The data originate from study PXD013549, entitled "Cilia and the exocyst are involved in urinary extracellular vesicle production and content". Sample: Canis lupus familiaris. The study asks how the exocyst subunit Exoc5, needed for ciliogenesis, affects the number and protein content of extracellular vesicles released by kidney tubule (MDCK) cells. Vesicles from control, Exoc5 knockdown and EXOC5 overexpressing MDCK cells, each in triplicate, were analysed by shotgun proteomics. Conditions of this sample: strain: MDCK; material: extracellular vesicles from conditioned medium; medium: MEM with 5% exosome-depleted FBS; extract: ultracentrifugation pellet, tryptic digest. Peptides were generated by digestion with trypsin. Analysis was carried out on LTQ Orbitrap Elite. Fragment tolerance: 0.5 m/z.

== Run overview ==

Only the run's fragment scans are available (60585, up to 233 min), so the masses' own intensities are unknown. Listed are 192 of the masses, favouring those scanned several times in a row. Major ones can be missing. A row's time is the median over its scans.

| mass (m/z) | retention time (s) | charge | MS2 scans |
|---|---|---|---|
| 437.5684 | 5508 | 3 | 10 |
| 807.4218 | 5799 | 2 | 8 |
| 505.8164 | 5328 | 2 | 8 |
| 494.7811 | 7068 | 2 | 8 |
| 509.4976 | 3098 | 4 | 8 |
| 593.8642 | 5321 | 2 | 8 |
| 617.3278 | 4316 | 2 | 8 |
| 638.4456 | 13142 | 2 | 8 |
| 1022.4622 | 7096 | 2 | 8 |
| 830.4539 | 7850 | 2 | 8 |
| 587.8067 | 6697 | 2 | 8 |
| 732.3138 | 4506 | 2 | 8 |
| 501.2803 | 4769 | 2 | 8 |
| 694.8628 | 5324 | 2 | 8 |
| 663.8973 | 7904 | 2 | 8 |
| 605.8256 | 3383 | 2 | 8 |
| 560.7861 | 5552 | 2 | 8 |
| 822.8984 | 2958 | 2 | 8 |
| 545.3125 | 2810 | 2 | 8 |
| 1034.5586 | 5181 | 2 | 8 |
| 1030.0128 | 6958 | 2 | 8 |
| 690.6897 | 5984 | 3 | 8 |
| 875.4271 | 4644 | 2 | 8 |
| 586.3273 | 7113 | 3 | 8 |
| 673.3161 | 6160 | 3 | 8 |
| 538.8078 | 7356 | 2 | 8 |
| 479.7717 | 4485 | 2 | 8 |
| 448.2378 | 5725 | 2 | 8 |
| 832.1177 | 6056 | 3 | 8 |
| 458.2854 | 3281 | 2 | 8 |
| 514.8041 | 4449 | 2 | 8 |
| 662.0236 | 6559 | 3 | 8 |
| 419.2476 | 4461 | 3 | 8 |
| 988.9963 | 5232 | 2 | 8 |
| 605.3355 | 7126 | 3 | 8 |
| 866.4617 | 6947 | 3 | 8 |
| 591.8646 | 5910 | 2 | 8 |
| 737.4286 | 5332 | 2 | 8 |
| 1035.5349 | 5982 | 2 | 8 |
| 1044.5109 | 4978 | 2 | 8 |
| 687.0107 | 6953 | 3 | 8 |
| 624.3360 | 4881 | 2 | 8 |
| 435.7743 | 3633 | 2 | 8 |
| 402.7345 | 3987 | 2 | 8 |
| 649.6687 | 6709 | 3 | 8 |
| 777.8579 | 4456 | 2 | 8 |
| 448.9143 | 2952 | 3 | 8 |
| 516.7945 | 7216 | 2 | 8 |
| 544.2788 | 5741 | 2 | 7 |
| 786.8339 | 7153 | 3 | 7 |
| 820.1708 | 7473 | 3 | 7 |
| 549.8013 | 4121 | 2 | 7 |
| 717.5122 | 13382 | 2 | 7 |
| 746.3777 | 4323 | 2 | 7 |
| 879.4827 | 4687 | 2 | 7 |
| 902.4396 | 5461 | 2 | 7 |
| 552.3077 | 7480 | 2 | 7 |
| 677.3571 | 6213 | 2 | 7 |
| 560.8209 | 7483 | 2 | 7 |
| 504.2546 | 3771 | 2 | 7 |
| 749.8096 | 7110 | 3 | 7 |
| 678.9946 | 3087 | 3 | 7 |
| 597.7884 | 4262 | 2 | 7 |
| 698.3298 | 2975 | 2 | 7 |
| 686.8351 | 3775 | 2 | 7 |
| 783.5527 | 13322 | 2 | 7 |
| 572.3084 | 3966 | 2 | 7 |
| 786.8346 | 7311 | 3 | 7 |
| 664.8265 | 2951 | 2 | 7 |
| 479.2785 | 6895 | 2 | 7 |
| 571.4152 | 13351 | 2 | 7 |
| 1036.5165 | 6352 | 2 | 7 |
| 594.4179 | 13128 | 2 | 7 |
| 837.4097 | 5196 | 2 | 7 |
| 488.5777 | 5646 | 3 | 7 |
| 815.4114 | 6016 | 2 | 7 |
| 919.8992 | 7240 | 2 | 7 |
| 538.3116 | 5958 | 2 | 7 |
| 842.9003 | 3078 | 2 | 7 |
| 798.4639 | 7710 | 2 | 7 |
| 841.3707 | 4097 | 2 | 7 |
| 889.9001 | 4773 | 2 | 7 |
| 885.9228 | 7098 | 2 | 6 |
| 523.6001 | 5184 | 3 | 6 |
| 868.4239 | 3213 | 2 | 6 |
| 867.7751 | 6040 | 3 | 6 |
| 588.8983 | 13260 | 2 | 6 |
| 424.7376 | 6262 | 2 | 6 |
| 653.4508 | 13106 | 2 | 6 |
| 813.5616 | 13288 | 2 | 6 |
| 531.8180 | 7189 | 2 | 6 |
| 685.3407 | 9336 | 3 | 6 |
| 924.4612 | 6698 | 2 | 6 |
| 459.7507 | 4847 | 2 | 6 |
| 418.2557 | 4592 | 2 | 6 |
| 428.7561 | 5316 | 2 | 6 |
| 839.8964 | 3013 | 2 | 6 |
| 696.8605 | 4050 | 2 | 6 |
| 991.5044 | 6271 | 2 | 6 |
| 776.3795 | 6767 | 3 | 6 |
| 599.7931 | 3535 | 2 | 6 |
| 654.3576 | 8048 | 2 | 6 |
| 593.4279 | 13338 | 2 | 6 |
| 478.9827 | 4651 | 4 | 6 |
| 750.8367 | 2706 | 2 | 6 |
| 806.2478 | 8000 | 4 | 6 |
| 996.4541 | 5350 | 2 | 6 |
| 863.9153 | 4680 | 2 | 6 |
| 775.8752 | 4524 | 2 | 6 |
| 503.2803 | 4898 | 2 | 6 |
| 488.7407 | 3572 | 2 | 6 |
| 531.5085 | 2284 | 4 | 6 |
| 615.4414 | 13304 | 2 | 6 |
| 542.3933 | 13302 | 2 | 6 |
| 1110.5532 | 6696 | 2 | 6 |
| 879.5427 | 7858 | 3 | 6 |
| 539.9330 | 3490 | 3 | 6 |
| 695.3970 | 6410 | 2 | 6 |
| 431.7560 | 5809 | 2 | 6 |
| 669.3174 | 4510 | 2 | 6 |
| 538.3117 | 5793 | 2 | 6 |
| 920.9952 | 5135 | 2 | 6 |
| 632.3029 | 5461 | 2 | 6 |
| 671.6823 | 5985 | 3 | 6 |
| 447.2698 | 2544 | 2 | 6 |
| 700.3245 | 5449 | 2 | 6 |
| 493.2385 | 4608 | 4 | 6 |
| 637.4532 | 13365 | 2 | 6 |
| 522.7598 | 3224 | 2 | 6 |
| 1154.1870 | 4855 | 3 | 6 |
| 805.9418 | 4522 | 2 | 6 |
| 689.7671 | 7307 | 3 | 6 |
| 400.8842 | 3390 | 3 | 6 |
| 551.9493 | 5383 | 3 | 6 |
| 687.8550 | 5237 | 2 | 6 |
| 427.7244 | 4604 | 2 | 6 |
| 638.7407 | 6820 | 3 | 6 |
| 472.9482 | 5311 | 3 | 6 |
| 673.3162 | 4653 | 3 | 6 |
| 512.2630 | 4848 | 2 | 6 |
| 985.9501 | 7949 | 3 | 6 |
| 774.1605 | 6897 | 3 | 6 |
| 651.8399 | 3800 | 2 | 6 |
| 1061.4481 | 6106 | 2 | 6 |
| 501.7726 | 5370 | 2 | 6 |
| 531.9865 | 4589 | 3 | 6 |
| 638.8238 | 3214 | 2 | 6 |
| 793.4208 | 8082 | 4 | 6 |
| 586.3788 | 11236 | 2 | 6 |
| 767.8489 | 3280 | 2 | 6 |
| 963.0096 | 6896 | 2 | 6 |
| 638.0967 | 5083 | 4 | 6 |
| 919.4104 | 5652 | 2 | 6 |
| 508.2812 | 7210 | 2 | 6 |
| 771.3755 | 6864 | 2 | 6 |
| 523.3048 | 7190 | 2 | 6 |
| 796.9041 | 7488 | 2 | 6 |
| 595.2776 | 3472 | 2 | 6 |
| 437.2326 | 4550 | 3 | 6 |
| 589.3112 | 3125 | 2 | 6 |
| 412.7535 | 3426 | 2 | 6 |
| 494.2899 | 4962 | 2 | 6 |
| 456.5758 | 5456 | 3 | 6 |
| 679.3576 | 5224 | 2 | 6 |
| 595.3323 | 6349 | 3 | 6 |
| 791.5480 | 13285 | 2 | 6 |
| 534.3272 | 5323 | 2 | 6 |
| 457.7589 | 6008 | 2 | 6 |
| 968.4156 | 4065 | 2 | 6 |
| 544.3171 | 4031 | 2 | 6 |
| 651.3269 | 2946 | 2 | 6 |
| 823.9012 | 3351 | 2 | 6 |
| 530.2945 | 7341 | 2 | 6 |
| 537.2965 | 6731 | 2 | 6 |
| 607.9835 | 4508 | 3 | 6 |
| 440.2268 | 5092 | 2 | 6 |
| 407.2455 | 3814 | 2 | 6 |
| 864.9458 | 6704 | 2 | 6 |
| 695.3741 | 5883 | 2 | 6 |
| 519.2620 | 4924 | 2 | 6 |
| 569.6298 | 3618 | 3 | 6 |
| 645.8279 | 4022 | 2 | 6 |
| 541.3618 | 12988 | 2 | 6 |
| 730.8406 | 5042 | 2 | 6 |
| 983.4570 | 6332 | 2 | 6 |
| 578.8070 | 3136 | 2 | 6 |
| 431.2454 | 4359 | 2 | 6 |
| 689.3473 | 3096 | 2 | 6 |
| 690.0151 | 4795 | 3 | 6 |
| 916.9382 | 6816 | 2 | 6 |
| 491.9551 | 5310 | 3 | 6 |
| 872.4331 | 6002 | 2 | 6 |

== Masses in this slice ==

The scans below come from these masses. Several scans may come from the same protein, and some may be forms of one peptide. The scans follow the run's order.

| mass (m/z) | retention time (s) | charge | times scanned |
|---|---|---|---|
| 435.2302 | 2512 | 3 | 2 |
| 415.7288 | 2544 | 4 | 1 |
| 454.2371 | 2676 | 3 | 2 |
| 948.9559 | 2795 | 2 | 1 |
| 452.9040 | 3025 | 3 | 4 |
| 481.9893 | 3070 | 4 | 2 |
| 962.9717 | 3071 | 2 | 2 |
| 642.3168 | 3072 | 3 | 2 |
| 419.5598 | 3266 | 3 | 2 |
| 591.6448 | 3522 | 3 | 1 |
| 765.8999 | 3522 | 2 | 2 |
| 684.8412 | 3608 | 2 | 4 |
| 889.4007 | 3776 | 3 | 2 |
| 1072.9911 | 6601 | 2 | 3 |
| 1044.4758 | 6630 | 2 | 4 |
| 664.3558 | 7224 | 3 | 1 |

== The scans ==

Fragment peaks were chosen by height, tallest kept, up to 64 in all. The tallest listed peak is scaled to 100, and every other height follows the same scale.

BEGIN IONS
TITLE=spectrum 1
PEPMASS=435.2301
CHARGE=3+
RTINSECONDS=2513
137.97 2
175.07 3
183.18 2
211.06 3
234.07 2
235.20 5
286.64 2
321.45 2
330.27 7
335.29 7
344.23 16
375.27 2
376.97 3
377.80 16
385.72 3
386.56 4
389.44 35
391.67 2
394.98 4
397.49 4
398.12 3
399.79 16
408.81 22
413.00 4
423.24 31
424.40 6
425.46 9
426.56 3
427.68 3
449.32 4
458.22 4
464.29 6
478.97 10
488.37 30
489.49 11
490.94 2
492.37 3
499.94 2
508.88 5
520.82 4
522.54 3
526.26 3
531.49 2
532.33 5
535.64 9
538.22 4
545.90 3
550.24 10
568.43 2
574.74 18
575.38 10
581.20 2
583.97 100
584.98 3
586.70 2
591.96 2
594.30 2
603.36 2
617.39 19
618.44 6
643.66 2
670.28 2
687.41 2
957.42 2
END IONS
Ranked matches:
* HPISDHEVTLR, almost certain, 99%
Protein: DLA class I alpha chain (DLA88, A0A6S4PYY1)
Fragment annotation: {"y1": 175.07, "b2": 235.20, "b3-H2O": 330.27, "b6^2": 344.23, "y6^2": 377.80, "y3": 389.44, "b7-H2O^2": 399.79, "b7^2": 408.81, "b8^2": 458.22, "y8^2": 478.97, "y4": 488.37, "y4 iso1": 489.49, "b9^2": 508.88, "b5-H2O": 532.33, "y9^2": 535.64, "b5": 550.24, "y10^2": 583.97, "y5": 617.39, "y5 iso1": 618.44, "b6": 687.41}

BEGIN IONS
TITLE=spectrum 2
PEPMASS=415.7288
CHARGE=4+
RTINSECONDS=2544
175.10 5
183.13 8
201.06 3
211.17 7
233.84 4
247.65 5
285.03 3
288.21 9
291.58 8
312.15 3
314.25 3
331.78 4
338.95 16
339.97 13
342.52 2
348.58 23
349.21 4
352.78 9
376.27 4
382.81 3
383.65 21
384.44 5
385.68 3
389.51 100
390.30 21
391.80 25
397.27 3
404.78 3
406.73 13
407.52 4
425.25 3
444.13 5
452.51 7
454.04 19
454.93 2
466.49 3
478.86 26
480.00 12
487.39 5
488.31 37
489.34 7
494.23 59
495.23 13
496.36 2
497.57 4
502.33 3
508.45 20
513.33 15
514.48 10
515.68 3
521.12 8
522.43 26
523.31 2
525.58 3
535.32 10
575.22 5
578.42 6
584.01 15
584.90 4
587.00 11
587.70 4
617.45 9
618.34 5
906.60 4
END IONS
Compared with scan 1, the neutral mass is about 356.22 Da heavier. Shared peaks include that scan's y1, y4, y5, y8^2, y9^2 and y10^2. Shifted by that mass, divided by the ion's charge: that scan's b5 to 906.60 (b8 here), b6^2 to 522.43 (b9^2 here), b7^2 to 587.00 (b10^2 here).
Ranked matches:
* VTRHPISDHEVTLR, almost certain, 99%
Protein: DLA class I alpha chain (DLA88, A0A6S4PYY1)
Fragment annotation: {"y1": 175.10, "b2-H2O": 183.13, "b2": 201.06, "y2": 288.21, "b9^3": 348.58, "b6^2": 352.78, "y3 or y10^3": 389.51, "b10^3": 391.80, "b8^2": 454.04, "y8^2": 478.86, "y4": 488.31, "y4 iso1": 489.34, "b4": 494.23, "b4 iso1": 495.23, "b9-H2O^2": 513.33, "y13^3": 521.12, "b9^2": 522.43, "y9^2": 535.32, "y10^2": 584.01, "b10^2": 587.00, "y5": 617.45, "b8": 906.60}

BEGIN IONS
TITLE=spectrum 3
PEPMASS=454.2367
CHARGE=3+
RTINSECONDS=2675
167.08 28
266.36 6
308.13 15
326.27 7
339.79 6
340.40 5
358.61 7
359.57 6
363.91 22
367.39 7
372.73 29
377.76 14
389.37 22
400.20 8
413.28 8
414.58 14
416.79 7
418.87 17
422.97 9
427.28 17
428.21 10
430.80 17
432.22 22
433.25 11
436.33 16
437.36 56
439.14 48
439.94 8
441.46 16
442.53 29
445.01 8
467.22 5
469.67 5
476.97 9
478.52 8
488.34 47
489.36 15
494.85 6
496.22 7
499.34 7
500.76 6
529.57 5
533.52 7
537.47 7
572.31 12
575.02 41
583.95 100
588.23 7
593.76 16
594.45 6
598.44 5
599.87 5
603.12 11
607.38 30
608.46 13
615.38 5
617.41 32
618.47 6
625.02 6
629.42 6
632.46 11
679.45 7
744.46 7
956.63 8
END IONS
Relative to scan 1, this peptide measures about 57.02 Da heavier. Shared peaks include that scan's y3, y4, y5, y6^2 and y10^2. Shifted by that mass, divided by the ion's charge: scan 1's b5 to 607.38, b6 to 744.46, b6^2 to 372.73, b7^2 to 437.36, b9^2 to 537.47.
Ranked matches:
* (cam)-HPISDHEVTLR, more likely than not, 80%
* H(cam)PISDHEVTLR, less likely, 10%
Protein: DLA class I alpha chain (DLA88, A0A6S4PYY1)
Fragment annotation for the first candidate: {"a1": 167.08, "b6-H2O^2": 363.91, "b6^2": 372.73, "y6^2": 377.76, "y3": 389.37, "b7^2": 437.36, "y4": 488.34, "y4 iso1": 489.36, "b9^2": 537.47, "y10-H2O^2": 575.02, "y10^2": 583.95, "b10^2": 593.76, "b5": 607.38, "b5 iso1": 608.46, "y5": 617.41, "y5 iso1": 618.47, "b6": 744.46, "y8": 956.63}

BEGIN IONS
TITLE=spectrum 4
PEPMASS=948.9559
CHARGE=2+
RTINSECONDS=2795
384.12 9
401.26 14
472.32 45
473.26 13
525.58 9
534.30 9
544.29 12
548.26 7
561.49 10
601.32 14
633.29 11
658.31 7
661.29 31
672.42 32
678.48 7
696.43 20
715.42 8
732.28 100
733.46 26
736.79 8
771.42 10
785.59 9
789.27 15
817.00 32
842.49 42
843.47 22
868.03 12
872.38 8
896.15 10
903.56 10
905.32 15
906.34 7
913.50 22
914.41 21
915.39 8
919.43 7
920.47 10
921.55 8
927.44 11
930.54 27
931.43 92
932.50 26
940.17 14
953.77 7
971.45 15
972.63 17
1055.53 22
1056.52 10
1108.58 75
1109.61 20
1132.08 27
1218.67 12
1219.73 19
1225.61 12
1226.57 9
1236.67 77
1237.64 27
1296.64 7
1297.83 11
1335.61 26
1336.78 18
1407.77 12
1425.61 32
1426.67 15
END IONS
Ranked matches:
* YTC(cam)HVQHEGLAEPVTR, almost certain, 99%
Protein: a variant or close relative of DLA class I alpha chain (DLA88, A0A6S4PYY1)
Fragment annotation: {"y4": 472.32, "y4 iso1": 473.26, "a4": 534.30, "b4-H2O": 544.29, "y5": 601.32, "a5": 633.29, "b5": 661.29, "y6": 672.42, "b6-H2O": 771.42, "y7": 785.59, "b6": 789.27, "y14^2": 817.00, "y8": 842.49, "y8 iso1": 843.47, "prec-H2O^2": 940.17, "y9": 971.45, "b8": 1055.53, "b8 iso1": 1056.52, "y10": 1108.58, "y10 iso1": 1109.61, "y11-H2O": 1218.67, "b10": 1225.61, "b10 iso1": 1226.57, "y11": 1236.67, "y11 iso1": 1237.64, "b11": 1296.64, "y12": 1335.61, "y12 iso1": 1336.78, "b12": 1425.61, "b12 iso1": 1426.67}

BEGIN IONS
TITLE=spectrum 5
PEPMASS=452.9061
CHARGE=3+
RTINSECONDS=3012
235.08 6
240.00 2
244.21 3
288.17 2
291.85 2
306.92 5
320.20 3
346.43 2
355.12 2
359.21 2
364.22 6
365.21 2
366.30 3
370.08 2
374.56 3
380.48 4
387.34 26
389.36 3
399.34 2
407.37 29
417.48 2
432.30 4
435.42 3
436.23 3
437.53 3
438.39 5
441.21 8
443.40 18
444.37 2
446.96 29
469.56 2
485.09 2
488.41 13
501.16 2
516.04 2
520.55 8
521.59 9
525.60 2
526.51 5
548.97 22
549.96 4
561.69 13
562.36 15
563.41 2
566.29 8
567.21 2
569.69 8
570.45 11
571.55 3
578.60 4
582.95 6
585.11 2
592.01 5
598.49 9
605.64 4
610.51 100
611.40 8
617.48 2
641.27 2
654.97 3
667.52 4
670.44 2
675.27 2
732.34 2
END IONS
Ranked matches:
* HPFSDREVTLR, almost certain, 99%
Protein: a variant or close relative of DLA class I alpha chain (DLA88, A0A6S4PYY1)
Fragment annotation: {"b3-H2O": 364.22, "y6^2": 387.34, "y3": 389.36, "y10^3": 407.37, "prec-H2O^3": 446.96, "y4 or y8^2": 488.41, "y9^2": 561.69, "b5-H2O": 566.29, "b5-H2O iso1": 567.21, "y10^2": 610.51, "y5": 617.48}

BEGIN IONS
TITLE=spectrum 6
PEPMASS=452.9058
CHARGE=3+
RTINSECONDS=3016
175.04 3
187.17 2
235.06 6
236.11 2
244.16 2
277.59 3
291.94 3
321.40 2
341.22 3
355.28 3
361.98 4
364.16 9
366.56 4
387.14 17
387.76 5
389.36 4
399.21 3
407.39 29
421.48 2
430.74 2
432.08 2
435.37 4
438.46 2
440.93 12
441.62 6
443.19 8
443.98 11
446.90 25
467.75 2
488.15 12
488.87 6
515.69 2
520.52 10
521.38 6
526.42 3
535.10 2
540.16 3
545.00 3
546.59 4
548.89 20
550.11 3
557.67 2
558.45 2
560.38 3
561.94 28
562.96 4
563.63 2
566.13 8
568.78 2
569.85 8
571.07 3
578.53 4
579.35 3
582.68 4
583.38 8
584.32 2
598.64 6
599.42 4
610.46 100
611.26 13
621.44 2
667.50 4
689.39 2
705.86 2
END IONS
Same precursor as scan 5 and at about the same time. Shared peaks include that scan's y6^2, y9^2, y10^2 and y10^3.
Ranked matches:
* HPFSDREVTLR, almost certain, 99%
Protein: a variant or close relative of DLA class I alpha chain (DLA88, A0A6S4PYY1)
Fragment annotation: {"y1": 175.04, "b3-H2O": 364.16, "y6^2": 387.14, "y10^3": 407.39, "prec-H2O^3": 446.90, "y4 or y8^2": 488.15, "y9^2": 561.94, "y10^2": 610.46}

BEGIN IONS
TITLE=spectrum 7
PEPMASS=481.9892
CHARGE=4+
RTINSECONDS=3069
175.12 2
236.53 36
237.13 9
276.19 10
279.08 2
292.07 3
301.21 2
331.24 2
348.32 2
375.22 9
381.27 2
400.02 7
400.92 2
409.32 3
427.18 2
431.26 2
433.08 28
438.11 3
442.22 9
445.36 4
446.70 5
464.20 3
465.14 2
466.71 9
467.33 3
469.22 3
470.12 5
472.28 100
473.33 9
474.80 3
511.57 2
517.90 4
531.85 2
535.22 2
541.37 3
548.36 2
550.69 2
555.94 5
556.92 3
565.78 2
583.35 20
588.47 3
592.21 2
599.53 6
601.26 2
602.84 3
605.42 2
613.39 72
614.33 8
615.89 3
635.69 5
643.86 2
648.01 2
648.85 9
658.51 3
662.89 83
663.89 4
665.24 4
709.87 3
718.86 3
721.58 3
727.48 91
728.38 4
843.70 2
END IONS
Ranked matches:
* YTC(cam)HVQHEGLVEPVTR, almost certain, 99%
Protein: DLA class I alpha chain (DLA88, A0A6S4PYY1)
Fragment annotation: {"y1": 175.12, "y4^2": 236.53, "a2": 237.13, "y2": 276.19, "y3": 375.22, "b11^3": 442.22, "y4": 472.28, "y4 iso1": 473.33, "y5-H2O": 583.35, "y5": 601.26, "b10^2": 613.39, "b11^2": 662.89, "b12^2": 727.48}

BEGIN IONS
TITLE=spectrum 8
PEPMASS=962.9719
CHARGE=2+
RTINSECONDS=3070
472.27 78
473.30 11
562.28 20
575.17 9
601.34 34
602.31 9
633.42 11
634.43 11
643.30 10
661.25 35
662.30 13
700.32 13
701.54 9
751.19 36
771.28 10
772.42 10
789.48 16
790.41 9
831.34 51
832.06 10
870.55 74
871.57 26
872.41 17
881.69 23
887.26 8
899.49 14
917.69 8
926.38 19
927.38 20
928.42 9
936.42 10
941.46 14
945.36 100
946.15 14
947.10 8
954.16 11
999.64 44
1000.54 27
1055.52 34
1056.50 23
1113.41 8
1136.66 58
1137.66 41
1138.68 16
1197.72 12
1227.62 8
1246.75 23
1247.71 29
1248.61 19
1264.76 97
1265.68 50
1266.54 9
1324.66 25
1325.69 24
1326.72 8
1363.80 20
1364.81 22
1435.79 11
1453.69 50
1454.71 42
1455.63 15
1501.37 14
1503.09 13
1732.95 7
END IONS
Ranked matches:
* YTC(cam)HVQHEGLVEPVTR, almost certain, 99%
Protein: DLA class I alpha chain (DLA88, A0A6S4PYY1)
Fragment annotation: {"y4": 472.27, "y4 iso1": 473.30, "b4": 562.28, "y5": 601.34, "y5 iso1": 602.31, "b5-H2O": 643.30, "b5": 661.25, "b5 iso1": 662.30, "y6": 700.32, "y13^2": 751.19, "b6-H2O": 771.28, "b6": 789.48, "b6 iso1": 790.41, "y14^2": 831.34, "y8": 870.55, "y8 iso1": 871.57, "y15^2": 881.69, "b7": 926.38, "prec-H2O^2": 954.16, "y9": 999.64, "y9 iso1": 1000.54, "b8": 1055.52, "b8 iso1": 1056.50, "y10": 1136.66, "y10 iso1": 1137.66, "y11-NH3": 1247.71, "y11-NH3 iso1": 1248.61, "y11": 1264.76, "y11 iso1": 1265.68, "b11": 1324.66, "b11 iso1": 1325.69, "y12": 1363.80, "b12": 1453.69, "b12 iso1": 1454.71, "b15-H2O": 1732.95}

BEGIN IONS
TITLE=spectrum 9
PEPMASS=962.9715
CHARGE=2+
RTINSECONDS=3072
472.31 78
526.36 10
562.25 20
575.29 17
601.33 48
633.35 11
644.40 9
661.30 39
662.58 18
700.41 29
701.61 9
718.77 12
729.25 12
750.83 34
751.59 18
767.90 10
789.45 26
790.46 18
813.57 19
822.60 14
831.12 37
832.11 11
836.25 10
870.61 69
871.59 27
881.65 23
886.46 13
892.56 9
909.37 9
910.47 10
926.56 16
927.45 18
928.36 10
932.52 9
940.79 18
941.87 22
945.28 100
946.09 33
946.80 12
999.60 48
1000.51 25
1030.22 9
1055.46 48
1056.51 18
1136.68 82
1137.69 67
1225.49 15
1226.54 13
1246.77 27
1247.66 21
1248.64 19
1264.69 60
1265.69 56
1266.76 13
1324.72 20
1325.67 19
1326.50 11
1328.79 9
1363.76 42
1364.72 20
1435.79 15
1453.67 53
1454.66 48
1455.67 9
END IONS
Same precursor as scan 8 and at about the same time. Shared peaks include that scan's y8, y9, y10, y11, y12, y13^2, y14^2 and y15^2.
Ranked matches:
* YTC(cam)HVQHEGLVEPVTR, almost certain, 99%
Protein: DLA class I alpha chain (DLA88, A0A6S4PYY1)
Fragment annotation: {"y4": 472.31, "b4": 562.25, "y5": 601.33, "a5": 633.35, "b5": 661.30, "y6": 700.41, "y13^2": 750.83, "b6": 789.45, "y7": 813.57, "y14^2": 831.12, "y8": 870.61, "y8 iso1": 871.59, "y15^2": 881.65, "b7-NH3": 909.37, "b7": 926.56, "y9": 999.60, "y9 iso1": 1000.51, "b8": 1055.46, "b8 iso1": 1056.51, "y10": 1136.68, "y10 iso1": 1137.69, "b10": 1225.49, "b10 iso1": 1226.54, "y11": 1264.69, "y11 iso1": 1265.69, "b11": 1324.72, "b11 iso1": 1325.67, "y12": 1363.76, "y12 iso1": 1364.72, "b12": 1453.67, "b12 iso1": 1454.66}

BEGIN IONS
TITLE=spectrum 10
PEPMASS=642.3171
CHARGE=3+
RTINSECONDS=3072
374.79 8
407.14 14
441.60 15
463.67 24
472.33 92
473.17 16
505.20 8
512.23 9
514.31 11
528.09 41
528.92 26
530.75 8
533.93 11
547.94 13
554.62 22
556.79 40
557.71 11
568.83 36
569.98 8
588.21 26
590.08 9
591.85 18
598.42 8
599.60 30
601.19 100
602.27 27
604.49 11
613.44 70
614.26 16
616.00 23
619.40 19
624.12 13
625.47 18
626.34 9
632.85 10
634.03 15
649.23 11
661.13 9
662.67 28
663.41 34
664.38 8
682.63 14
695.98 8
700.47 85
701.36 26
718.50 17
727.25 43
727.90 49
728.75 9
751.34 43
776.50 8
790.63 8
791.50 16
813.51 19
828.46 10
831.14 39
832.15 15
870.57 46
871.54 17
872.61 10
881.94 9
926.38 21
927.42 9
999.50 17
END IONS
Same neutral mass as scan 8, at another charge and at about the same time. The peaks in common include that scan's b7, y4, y5, y6, y8, y9, y13^2 and y14^2.
Ranked matches:
* YTC(cam)HVQHEGLVEPVTR, almost certain, 99%
Protein: DLA class I alpha chain (DLA88, A0A6S4PYY1)
Fragment annotation: {"b3-H2O": 407.14, "y4": 472.33, "y4 iso1": 473.17, "b8^2": 528.09, "b9^2": 556.79, "y10^2": 568.83, "y5": 601.19, "y5 iso1": 602.27, "b10^2": 613.44, "y11^2": 632.85, "y12^2": 682.63, "y6": 700.47, "y6 iso1": 701.36, "b12^2": 727.25, "y13^2": 751.34, "y7": 813.51, "y14^2": 831.14, "y8": 870.57, "y8 iso1": 871.54, "b7": 926.38, "b7 iso1": 927.42, "y9": 999.50}

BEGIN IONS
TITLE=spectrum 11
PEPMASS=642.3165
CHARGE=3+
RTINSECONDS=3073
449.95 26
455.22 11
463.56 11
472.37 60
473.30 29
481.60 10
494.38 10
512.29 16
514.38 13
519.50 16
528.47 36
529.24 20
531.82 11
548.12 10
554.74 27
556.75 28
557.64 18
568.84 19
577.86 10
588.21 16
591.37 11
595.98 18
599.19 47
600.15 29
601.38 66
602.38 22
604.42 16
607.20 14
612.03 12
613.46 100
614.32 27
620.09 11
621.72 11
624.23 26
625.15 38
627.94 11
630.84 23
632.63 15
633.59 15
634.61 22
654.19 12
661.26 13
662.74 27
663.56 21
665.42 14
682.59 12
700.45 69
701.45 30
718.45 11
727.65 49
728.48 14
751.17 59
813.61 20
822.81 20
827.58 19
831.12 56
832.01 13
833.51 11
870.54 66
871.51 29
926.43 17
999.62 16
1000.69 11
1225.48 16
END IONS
The same neutral mass as scan 7, at another charge and at about the same time. Shared peaks include scan 7's b10^2, b12^2, y4 and y5.
Ranked matches:
* YTC(cam)HVQHEGLVEPVTR, almost certain, 99%
Protein: DLA class I alpha chain (DLA88, A0A6S4PYY1)
Fragment annotation: {"y4": 472.37, "b8^2": 528.47, "b9^2": 556.75, "y10^2": 568.84, "y5": 601.38, "y5 iso1": 602.38, "b10^2": 613.46, "b5": 661.26, "y12^2": 682.59, "y6": 700.45, "y6 iso1": 701.45, "b12^2": 727.65, "y13^2": 751.17, "y7": 813.61, "y14^2": 831.12, "y8": 870.54, "y8 iso1": 871.51, "b7": 926.43, "y9": 999.62, "y9 iso1": 1000.69, "b10": 1225.48}

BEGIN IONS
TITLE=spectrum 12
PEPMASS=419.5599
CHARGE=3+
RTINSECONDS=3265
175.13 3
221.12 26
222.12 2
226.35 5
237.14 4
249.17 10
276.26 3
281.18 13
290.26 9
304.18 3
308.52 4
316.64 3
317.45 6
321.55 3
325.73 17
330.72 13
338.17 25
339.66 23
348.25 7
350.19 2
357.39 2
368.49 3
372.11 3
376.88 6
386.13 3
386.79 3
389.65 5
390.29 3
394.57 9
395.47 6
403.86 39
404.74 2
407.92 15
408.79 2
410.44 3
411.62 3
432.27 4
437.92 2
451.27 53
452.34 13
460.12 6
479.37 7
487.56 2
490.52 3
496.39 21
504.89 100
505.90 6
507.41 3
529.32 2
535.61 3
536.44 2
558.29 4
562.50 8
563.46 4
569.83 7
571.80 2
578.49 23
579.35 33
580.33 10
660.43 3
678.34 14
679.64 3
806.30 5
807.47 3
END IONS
Ranked matches:
* TFKETAQLYR, almost certain, 99%
Protein: DLA class I alpha chain (DLA88, A0A6S4PYY1)
Fragment annotation: {"y1": 175.13, "a2": 221.12, "b2": 249.17, "y4^2": 290.26, "b5^2": 304.18, "y5^2": 325.73, "b6-H2O^2": 330.72, "y2": 338.17, "b6^2": 339.66, "b7^2": 403.86, "y3": 451.27, "y3 iso1": 452.34, "y8^2": 504.89, "y9^2": 578.49, "y4": 579.35, "y4 iso1": 580.33, "b6": 678.34}

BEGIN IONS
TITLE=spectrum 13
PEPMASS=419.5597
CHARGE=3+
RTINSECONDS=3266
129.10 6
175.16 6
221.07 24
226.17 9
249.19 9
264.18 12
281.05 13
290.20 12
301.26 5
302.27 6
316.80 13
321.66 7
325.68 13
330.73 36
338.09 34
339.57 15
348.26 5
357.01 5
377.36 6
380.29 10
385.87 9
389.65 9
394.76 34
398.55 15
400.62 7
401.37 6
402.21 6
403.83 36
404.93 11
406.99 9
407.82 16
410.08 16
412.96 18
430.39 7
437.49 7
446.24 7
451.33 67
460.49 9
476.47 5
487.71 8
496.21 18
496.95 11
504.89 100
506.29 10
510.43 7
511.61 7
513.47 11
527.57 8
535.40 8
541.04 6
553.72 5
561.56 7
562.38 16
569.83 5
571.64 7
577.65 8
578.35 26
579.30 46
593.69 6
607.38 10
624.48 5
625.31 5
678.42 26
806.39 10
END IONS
The same precursor as scan 12 and at about the same time. Recurring here: scan 12's y1, y2, y3, y4, y4^2, y5^2, y8^2 and y9^2.
Ranked matches:
* TFKETAQLYR, almost certain, 99%
Protein: DLA class I alpha chain (DLA88, A0A6S4PYY1)
Fragment annotation: {"y1": 175.16, "a2": 221.07, "y3^2": 226.17, "b2": 249.19, "y4^2": 290.20, "y5^2": 325.68, "b6-H2O^2": 330.73, "y2": 338.09, "b6^2": 339.57, "b3": 377.36, "b7-H2O^2": 394.76, "b7^2": 403.83, "y3": 451.33, "b8^2": 460.49, "y8^2": 504.89, "b4": 506.29, "y4-NH3": 562.38, "y9^2": 578.35, "y4": 579.30, "b5": 607.38, "b6": 678.42, "b7": 806.39}

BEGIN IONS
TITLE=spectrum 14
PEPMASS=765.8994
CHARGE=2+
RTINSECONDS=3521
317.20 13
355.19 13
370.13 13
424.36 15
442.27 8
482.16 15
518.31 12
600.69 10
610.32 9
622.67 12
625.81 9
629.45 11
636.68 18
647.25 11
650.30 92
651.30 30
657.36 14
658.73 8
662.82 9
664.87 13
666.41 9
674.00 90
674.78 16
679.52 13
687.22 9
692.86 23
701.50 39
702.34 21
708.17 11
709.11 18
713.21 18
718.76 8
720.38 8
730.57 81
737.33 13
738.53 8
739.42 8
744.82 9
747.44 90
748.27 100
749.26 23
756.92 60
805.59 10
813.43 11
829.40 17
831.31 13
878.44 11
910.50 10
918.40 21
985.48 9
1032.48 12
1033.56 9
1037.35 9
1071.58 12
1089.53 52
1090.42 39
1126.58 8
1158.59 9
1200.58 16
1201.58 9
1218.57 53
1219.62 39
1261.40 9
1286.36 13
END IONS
Ranked matches:
* ALKEGGGSLAEYHAK, almost certain, 99%
Protein: Apolipoprotein A-I (APOA1, P15497, Bos taurus), a common contaminant
Fragment annotation: {"y3": 355.19, "b4-H2O": 424.36, "b4": 442.27, "b5-NH3": 482.16, "y4": 518.31, "y5": 647.25, "y13^2": 674.00, "y14^2": 730.57, "prec-H2O^2": 756.92, "b9": 813.43, "y7": 831.31, "y8": 918.40, "y10": 1032.48, "y10 iso1": 1033.56, "y11-H2O": 1071.58, "y11": 1089.53, "y11 iso1": 1090.42, "b12-H2O": 1158.59, "y12-H2O": 1200.58, "y12-H2O iso1": 1201.58, "y12": 1218.57, "y12 iso1": 1219.62}

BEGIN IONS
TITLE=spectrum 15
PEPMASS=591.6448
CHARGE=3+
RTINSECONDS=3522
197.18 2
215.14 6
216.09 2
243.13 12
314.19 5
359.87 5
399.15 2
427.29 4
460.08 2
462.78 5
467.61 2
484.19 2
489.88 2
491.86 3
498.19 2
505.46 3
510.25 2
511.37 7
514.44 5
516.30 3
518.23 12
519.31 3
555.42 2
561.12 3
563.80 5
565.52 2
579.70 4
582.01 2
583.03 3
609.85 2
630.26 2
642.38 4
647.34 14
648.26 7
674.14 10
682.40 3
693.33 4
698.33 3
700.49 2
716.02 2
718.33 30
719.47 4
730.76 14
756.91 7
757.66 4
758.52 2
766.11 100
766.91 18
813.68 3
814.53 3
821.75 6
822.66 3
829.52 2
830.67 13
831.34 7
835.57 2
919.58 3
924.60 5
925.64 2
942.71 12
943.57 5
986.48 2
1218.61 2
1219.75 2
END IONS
Relative to scan 14, this peptide measures about 242.13 Da heavier. The peaks in common include scan 14's y4, y5, y7, y12, y13^2 and y14^2.
Ranked matches:
* LEALKEGGGSLAEYHAK, almost certain, 99%
Protein: Apolipoprotein A-I (APOA1, P15497, Bos taurus), a common contaminant
Fragment annotation: {"a2": 215.14, "b2": 243.13, "b3": 314.19, "b4": 427.29, "b10-H2O^2": 462.78, "y4": 518.23, "b5": 555.42, "b12^2": 563.80, "y12^2": 609.85, "y5-NH3": 630.26, "y5": 647.34, "y5 iso1": 648.26, "y13^2": 674.14, "y6": 718.33, "y6 iso1": 719.47, "y14^2": 730.76, "y15-H2O^2": 756.91, "y15^2": 766.11, "y16^2": 830.67, "y7": 831.34, "y12": 1218.61}

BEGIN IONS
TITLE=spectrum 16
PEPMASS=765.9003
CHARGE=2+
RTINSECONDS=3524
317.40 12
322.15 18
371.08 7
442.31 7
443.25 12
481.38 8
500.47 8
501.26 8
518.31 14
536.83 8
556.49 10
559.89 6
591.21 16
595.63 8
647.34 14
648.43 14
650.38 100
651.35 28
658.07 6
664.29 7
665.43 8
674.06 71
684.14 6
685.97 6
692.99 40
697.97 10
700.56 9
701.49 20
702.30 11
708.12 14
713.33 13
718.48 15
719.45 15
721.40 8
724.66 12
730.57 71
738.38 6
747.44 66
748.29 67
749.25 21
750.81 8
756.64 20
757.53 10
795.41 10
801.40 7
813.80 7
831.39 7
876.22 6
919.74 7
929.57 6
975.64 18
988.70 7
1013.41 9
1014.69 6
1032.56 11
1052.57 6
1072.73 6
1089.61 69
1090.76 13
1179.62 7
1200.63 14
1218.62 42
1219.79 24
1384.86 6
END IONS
The same precursor as scan 14 and at about the same time. Shared peaks include scan 14's y4, y5, y7, y10, y11, y12, y13^2 and y14^2.
Ranked matches:
* ALKEGGGSLAEYHAK, almost certain, 99%
Protein: Apolipoprotein A-I (APOA1, P15497, Bos taurus), a common contaminant
Fragment annotation: {"b4": 442.31, "b5-H2O": 481.38, "y4": 518.31, "b6": 556.49, "y5": 647.34, "y13^2": 674.06, "b14^2": 692.99, "b8": 700.56, "y6": 718.48, "y14-H2O^2": 721.40, "y14^2": 730.57, "b9-H2O": 795.41, "y7": 831.39, "y9": 975.64, "y10-H2O": 1014.69, "y10": 1032.56, "y11": 1089.61, "y11 iso1": 1090.76, "y12-H2O": 1200.63, "y12": 1218.62, "y12 iso1": 1219.79, "b14": 1384.86}

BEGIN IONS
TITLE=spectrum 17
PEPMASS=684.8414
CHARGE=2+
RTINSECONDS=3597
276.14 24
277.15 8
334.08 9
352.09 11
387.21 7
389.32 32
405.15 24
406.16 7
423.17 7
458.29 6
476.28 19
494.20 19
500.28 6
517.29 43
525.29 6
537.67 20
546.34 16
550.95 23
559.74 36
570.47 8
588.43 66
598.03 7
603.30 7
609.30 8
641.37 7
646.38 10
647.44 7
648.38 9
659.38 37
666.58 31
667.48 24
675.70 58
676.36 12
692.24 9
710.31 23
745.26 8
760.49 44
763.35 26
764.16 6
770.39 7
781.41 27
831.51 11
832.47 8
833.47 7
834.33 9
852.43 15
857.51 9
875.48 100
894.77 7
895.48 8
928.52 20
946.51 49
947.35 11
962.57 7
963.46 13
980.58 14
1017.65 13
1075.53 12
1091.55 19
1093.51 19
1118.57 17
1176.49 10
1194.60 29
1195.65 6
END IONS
Ranked matches:
* SYTAADTAAQITR, almost certain, 99%
Protein: DLA class I alpha chain (DLA88, A0A6S4PYY1)
Fragment annotation: {"y2": 276.14, "b3-H2O": 334.08, "b3": 352.09, "y3": 389.32, "b4-H2O": 405.15, "b4": 423.17, "b5-H2O": 476.28, "b5": 494.20, "y4": 517.29, "y11^2": 559.74, "y5": 588.43, "b6": 609.30, "y6": 659.38, "prec-H2O^2": 675.70, "b7-H2O": 692.24, "b7": 710.31, "y7": 760.49, "b8-H2O": 763.35, "b8-H2O iso1": 764.16, "b8": 781.41, "b9-H2O": 834.33, "b9": 852.43, "y8-H2O": 857.51, "y8": 875.48, "y9-H2O": 928.52, "y9": 946.51, "y9 iso1": 947.35, "b10-H2O": 962.57, "b10-NH3": 963.46, "b10": 980.58, "y10": 1017.65, "b11-H2O": 1075.53, "b11": 1093.51, "y11": 1118.57, "b12-H2O": 1176.49, "b12": 1194.60, "b12 iso1": 1195.65}

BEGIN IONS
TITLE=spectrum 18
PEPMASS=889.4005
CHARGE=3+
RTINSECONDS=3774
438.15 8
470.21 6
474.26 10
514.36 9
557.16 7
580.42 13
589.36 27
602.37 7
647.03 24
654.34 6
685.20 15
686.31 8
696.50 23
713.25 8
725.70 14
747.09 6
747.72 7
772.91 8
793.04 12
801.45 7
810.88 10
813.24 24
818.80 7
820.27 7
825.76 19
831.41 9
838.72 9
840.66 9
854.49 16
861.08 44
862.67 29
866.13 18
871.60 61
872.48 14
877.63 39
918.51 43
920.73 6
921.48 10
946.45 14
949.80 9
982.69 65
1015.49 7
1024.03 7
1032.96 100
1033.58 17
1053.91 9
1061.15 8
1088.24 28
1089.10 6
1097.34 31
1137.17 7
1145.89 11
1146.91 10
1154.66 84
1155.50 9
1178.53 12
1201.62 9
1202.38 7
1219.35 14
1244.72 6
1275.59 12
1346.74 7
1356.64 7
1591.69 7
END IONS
Ranked matches:
* (cam)-DGEDQTQDTEVVDTRPAGDGTFQK, more likely than not, 65%
* D(cam)GEDQTQDTEVVDTRPAGDGTFQK, less likely, 5%
Protein: DLA class I alpha chain (DLA88, A0A6S4PYY1), if the peptide is right
Fragment annotation for the first candidate: {"b4": 474.26, "y5": 580.42, "b5": 602.37, "y12^2": 647.03, "b6-H2O": 685.20, "y13^2": 696.50, "y15-H2O^2": 801.45, "y15^2": 810.88, "y22^3 or b7-H2O": 813.24, "b7": 831.41, "y16^2": 861.08, "y17^2": 918.51, "y9": 920.73, "b8": 946.45, "y18^2": 982.69, "y19-H2O^2": 1024.03, "y19^2": 1032.96, "y20-H2O^2": 1088.24, "y20^2": 1097.34, "y21^2": 1154.66, "y22^2": 1219.35, "b11": 1275.59, "b12-H2O": 1356.64}

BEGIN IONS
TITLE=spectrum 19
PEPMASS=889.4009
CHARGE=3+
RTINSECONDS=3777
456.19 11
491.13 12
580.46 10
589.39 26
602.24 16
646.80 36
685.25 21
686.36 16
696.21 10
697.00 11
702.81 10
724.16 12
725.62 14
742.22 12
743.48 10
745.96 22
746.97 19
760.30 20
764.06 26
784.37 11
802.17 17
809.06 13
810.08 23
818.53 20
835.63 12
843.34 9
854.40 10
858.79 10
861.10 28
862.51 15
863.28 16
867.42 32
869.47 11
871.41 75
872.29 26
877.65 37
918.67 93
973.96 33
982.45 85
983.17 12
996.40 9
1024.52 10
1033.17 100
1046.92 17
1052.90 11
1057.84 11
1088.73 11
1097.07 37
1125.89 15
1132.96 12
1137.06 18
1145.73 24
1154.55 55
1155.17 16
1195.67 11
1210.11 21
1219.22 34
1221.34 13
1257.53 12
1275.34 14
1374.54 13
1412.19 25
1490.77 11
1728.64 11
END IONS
Ranked matches:
* (cam)-DGEDQTQDTEVVDTRPAGDGTFQK, about even, 50%
* D(cam)GEDQTQDTEVVDTRPAGDGTFQK, less likely, 15%
* DGE(cam)DQTQDTEVVDTRPAGDGTFQK, less likely, 5%
Protein: DLA class I alpha chain (DLA88, A0A6S4PYY1), if the peptide is right
Fragment annotation for the first candidate: {"b4-H2O": 456.19, "y5": 580.46, "b5": 602.24, "y12^2": 646.80, "b6-H2O": 685.25, "y13^2": 696.21, "y14^2": 745.96, "y16^2": 861.10, "y17^2": 918.67, "y18^2": 982.45, "y19^2": 1033.17, "y20^2": 1097.07, "y21^2": 1154.55, "y22^2": 1219.22, "b11-H2O": 1257.53, "b11": 1275.34, "b12": 1374.54, "y14": 1490.77}

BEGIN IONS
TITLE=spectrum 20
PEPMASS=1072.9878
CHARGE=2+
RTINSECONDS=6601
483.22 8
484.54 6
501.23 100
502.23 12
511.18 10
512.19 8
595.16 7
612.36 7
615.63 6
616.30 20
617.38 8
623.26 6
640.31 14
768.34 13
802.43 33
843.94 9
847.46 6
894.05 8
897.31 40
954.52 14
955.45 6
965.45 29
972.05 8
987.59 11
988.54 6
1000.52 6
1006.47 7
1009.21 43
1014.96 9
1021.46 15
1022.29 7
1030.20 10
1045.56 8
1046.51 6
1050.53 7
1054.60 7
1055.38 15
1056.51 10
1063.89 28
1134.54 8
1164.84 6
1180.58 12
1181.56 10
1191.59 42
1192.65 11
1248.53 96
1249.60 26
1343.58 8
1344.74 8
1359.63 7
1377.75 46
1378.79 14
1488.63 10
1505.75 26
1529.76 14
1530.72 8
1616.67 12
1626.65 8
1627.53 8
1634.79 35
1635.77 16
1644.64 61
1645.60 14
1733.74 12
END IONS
Ranked matches:
* (cam)-APWVEQEGPEYWDPQTR, more likely than not, 70%
Protein: DLA class I alpha chain (DLA88, A0A6S4PYY1), if the peptide is right
Fragment annotation: {"a4 or y4-H2O": 483.22, "y4": 501.23, "y4 iso1": 502.23, "b4": 511.18, "a5": 612.36, "y5": 616.30, "y5 iso1": 617.38, "b5-NH3": 623.26, "b5": 640.31, "b6": 768.34, "y6": 802.43, "b7": 897.31, "b8": 954.52, "b8 iso1": 955.45, "y7": 965.45, "y16^2": 1009.21, "prec-H2O^2": 1063.89, "b10": 1180.58, "b10 iso1": 1181.56, "y9": 1191.59, "y9 iso1": 1192.65, "y10": 1248.53, "y10 iso1": 1249.60, "b11": 1343.58, "b11 iso1": 1344.74, "y11-H2O": 1359.63, "y11": 1377.75, "y11 iso1": 1378.79, "y12-NH3": 1488.63, "y12": 1505.75, "b12": 1529.76, "b12 iso1": 1530.72, "y13-H2O or a13": 1616.67, "b13-H2O": 1626.65, "b13-H2O iso1": 1627.53, "y13": 1634.79, "y13 iso1": 1635.77, "b13": 1644.64, "b13 iso1": 1645.60, "y14": 1733.74}

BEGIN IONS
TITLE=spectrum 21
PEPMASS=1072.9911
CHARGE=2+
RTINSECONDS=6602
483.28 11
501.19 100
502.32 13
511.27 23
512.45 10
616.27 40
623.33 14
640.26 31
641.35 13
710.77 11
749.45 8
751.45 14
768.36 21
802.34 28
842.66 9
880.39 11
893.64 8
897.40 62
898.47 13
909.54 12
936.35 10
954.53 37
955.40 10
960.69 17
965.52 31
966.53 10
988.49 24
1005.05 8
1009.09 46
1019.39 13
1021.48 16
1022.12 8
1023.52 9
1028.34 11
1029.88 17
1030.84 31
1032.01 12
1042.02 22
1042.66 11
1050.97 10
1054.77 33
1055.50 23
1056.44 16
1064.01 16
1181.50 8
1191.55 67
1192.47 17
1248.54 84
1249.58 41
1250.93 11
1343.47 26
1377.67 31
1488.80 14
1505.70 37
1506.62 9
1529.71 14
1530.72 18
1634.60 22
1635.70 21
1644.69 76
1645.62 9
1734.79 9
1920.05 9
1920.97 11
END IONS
Ranked matches:
* (cam)-APWVEQEGPEYWDPQTR, more likely than not, 80%
Protein: DLA class I alpha chain (DLA88, A0A6S4PYY1), if the peptide is right
Fragment annotation: {"a4 or y4-H2O": 483.28, "y4": 501.19, "y4 iso1": 502.32, "b4": 511.27, "b4 iso1": 512.45, "y5": 616.27, "b5": 640.26, "b5 iso1": 641.35, "b6-NH3": 751.45, "b6": 768.36, "y6": 802.34, "b7-NH3": 880.39, "b7": 897.40, "b7 iso1": 898.47, "b8-H2O": 936.35, "b8": 954.53, "b8 iso1": 955.40, "y15^2": 960.69, "y7": 965.52, "y7 iso1": 966.53, "y16^2": 1009.09, "a9": 1023.52, "prec-H2O^2": 1064.01, "y9": 1191.55, "y9 iso1": 1192.47, "y10": 1248.54, "y10 iso1": 1249.58, "b11": 1343.47, "y11": 1377.67, "y12": 1505.70, "y12 iso1": 1506.62, "b12": 1529.71, "y13": 1634.60, "y13 iso1": 1635.70, "b13": 1644.69, "b13 iso1": 1645.62}

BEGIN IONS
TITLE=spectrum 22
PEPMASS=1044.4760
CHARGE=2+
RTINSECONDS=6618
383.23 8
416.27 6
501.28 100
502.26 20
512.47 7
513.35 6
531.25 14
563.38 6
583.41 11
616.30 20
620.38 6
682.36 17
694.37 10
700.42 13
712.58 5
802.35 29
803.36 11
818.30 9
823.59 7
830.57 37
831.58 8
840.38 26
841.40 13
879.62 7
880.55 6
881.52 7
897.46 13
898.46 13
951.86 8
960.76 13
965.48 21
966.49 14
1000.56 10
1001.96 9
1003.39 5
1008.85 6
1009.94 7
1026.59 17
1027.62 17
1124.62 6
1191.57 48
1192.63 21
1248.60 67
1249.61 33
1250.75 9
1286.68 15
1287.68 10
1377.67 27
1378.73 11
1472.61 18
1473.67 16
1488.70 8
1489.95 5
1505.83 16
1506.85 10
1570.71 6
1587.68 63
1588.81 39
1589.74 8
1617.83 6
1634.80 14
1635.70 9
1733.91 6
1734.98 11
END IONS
Ranked matches:
* APWVEQEGPEYWDPQTR, almost certain, 99%
Protein: DLA class I alpha chain (DLA88, A0A6S4PYY1)
Fragment annotation: {"y4": 501.28, "y4 iso1": 502.26, "b5": 583.41, "y5": 616.30, "b6-NH3": 694.37, "y6": 802.35, "y6 iso1": 803.36, "b7-NH3": 823.59, "b7": 840.38, "b7 iso1": 841.40, "b8-H2O": 879.62, "b8": 897.46, "y15^2": 960.76, "y7": 965.48, "y7 iso1": 966.49, "y16^2": 1008.85, "y9": 1191.57, "y9 iso1": 1192.63, "y10": 1248.60, "y10 iso1": 1249.61, "b11": 1286.68, "b11 iso1": 1287.68, "y11": 1377.67, "y11 iso1": 1378.73, "b12": 1472.61, "b12 iso1": 1473.67, "y12-NH3": 1488.70, "y12": 1505.83, "y12 iso1": 1506.85, "b13-NH3": 1570.71, "b13": 1587.68, "b13 iso1": 1588.81, "y13-NH3": 1617.83, "y13": 1634.80, "y13 iso1": 1635.70, "y14": 1733.91}

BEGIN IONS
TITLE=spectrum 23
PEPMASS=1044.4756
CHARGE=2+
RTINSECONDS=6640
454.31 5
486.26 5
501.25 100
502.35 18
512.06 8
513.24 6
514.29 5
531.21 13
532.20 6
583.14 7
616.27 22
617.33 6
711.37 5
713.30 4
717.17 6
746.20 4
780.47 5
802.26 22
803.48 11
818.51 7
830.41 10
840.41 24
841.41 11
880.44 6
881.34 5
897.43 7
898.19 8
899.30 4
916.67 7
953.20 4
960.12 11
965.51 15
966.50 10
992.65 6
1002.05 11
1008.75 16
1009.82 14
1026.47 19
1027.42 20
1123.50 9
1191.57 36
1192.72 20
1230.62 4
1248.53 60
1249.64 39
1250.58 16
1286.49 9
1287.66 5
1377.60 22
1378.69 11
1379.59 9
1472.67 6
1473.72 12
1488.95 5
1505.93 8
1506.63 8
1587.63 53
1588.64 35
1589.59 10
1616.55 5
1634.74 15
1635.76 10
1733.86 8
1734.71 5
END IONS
The same precursor as scan 22 and at about the same time. The peaks in common include scan 22's y5, y6, y7, y9, y10, y11, y13 and y14.
Ranked matches:
* APWVEQEGPEYWDPQTR, almost certain, 99%
Protein: DLA class I alpha chain (DLA88, A0A6S4PYY1)
Fragment annotation: {"b4": 454.31, "y4": 501.25, "y4 iso1": 502.35, "b5": 583.14, "y5": 616.27, "y5 iso1": 617.33, "b6": 711.37, "y6": 802.26, "b7": 840.41, "b7 iso1": 841.41, "b8-NH3": 880.44, "b8": 897.43, "y7": 965.51, "y7 iso1": 966.50, "b10": 1123.50, "y9": 1191.57, "y9 iso1": 1192.72, "y10-H2O": 1230.62, "y10": 1248.53, "y10 iso1": 1249.64, "b11": 1286.49, "b11 iso1": 1287.66, "y11": 1377.60, "y11 iso1": 1378.69, "b12": 1472.67, "b13": 1587.63, "b13 iso1": 1588.64, "y13-H2O": 1616.55, "y13": 1634.74, "y13 iso1": 1635.76, "y14": 1733.86, "y14 iso1": 1734.71}

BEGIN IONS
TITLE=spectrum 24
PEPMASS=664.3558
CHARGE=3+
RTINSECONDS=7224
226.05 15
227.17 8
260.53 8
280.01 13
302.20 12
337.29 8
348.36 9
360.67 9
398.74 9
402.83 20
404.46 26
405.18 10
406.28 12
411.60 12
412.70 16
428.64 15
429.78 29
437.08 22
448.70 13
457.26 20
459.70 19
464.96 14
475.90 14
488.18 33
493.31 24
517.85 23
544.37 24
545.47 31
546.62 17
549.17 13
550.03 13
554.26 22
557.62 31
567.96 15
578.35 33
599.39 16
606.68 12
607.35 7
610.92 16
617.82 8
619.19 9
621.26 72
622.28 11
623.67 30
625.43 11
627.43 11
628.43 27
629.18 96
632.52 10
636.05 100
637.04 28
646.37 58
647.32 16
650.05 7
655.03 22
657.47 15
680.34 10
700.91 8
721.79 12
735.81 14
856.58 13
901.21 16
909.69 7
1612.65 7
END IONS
Ranked matches: unidentified

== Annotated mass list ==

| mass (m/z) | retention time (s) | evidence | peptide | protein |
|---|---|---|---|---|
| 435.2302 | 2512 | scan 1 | HPISDHEVTLR | DLA88 |
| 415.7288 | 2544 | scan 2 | VTRHPISDHEVTLR | DLA88 |
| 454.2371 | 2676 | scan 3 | (cam)-HPISDHEVTLR (site uncertain) | DLA88 |
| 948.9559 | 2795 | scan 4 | YTC(cam)HVQHEGLAEPVTR | a variant or close relative of DLA88 |
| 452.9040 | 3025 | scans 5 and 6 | HPFSDREVTLR | a variant or close relative of DLA88 |
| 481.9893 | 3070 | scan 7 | YTC(cam)HVQHEGLVEPVTR | DLA88 |
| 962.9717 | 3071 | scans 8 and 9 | YTC(cam)HVQHEGLVEPVTR | DLA88 |
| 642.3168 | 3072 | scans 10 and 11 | YTC(cam)HVQHEGLVEPVTR | DLA88 |
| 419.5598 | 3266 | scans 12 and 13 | TFKETAQLYR | DLA88 |
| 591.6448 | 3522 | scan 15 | LEALKEGGGSLAEYHAK | APOA1 of Bos taurus, a contaminant |
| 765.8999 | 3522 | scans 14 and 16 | ALKEGGGSLAEYHAK | APOA1 of Bos taurus, a contaminant |
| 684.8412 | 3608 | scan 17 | SYTAADTAAQITR | DLA88 |
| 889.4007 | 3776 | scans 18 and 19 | (cam)-DGEDQTQDTEVVDTRPAGDGTFQK (uncertain) | DLA88, if the peptide is right |
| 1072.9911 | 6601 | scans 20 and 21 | (cam)-APWVEQEGPEYWDPQTR (uncertain) | DLA88, if the peptide is right |
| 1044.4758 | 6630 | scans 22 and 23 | APWVEQEGPEYWDPQTR | DLA88 |
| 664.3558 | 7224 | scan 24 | unlabelled | - |

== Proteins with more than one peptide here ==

- Scans 1, 2, 3, 4, 5, 6, 7, 8, 9, 10, 11, 12, 13, 17, 22 and 23: 8 peptides of DLA class I alpha chain (DLA88, A0A6S4PYY1) or of its close relatives. Scans 18, 19, 20 and 21 may belong here too.
- Scans 14, 15 and 16: 2 peptides of Apolipoprotein A-I (APOA1, P15497, Bos taurus), a common contaminant. These scans cover residues 201-217 of its 265 residues.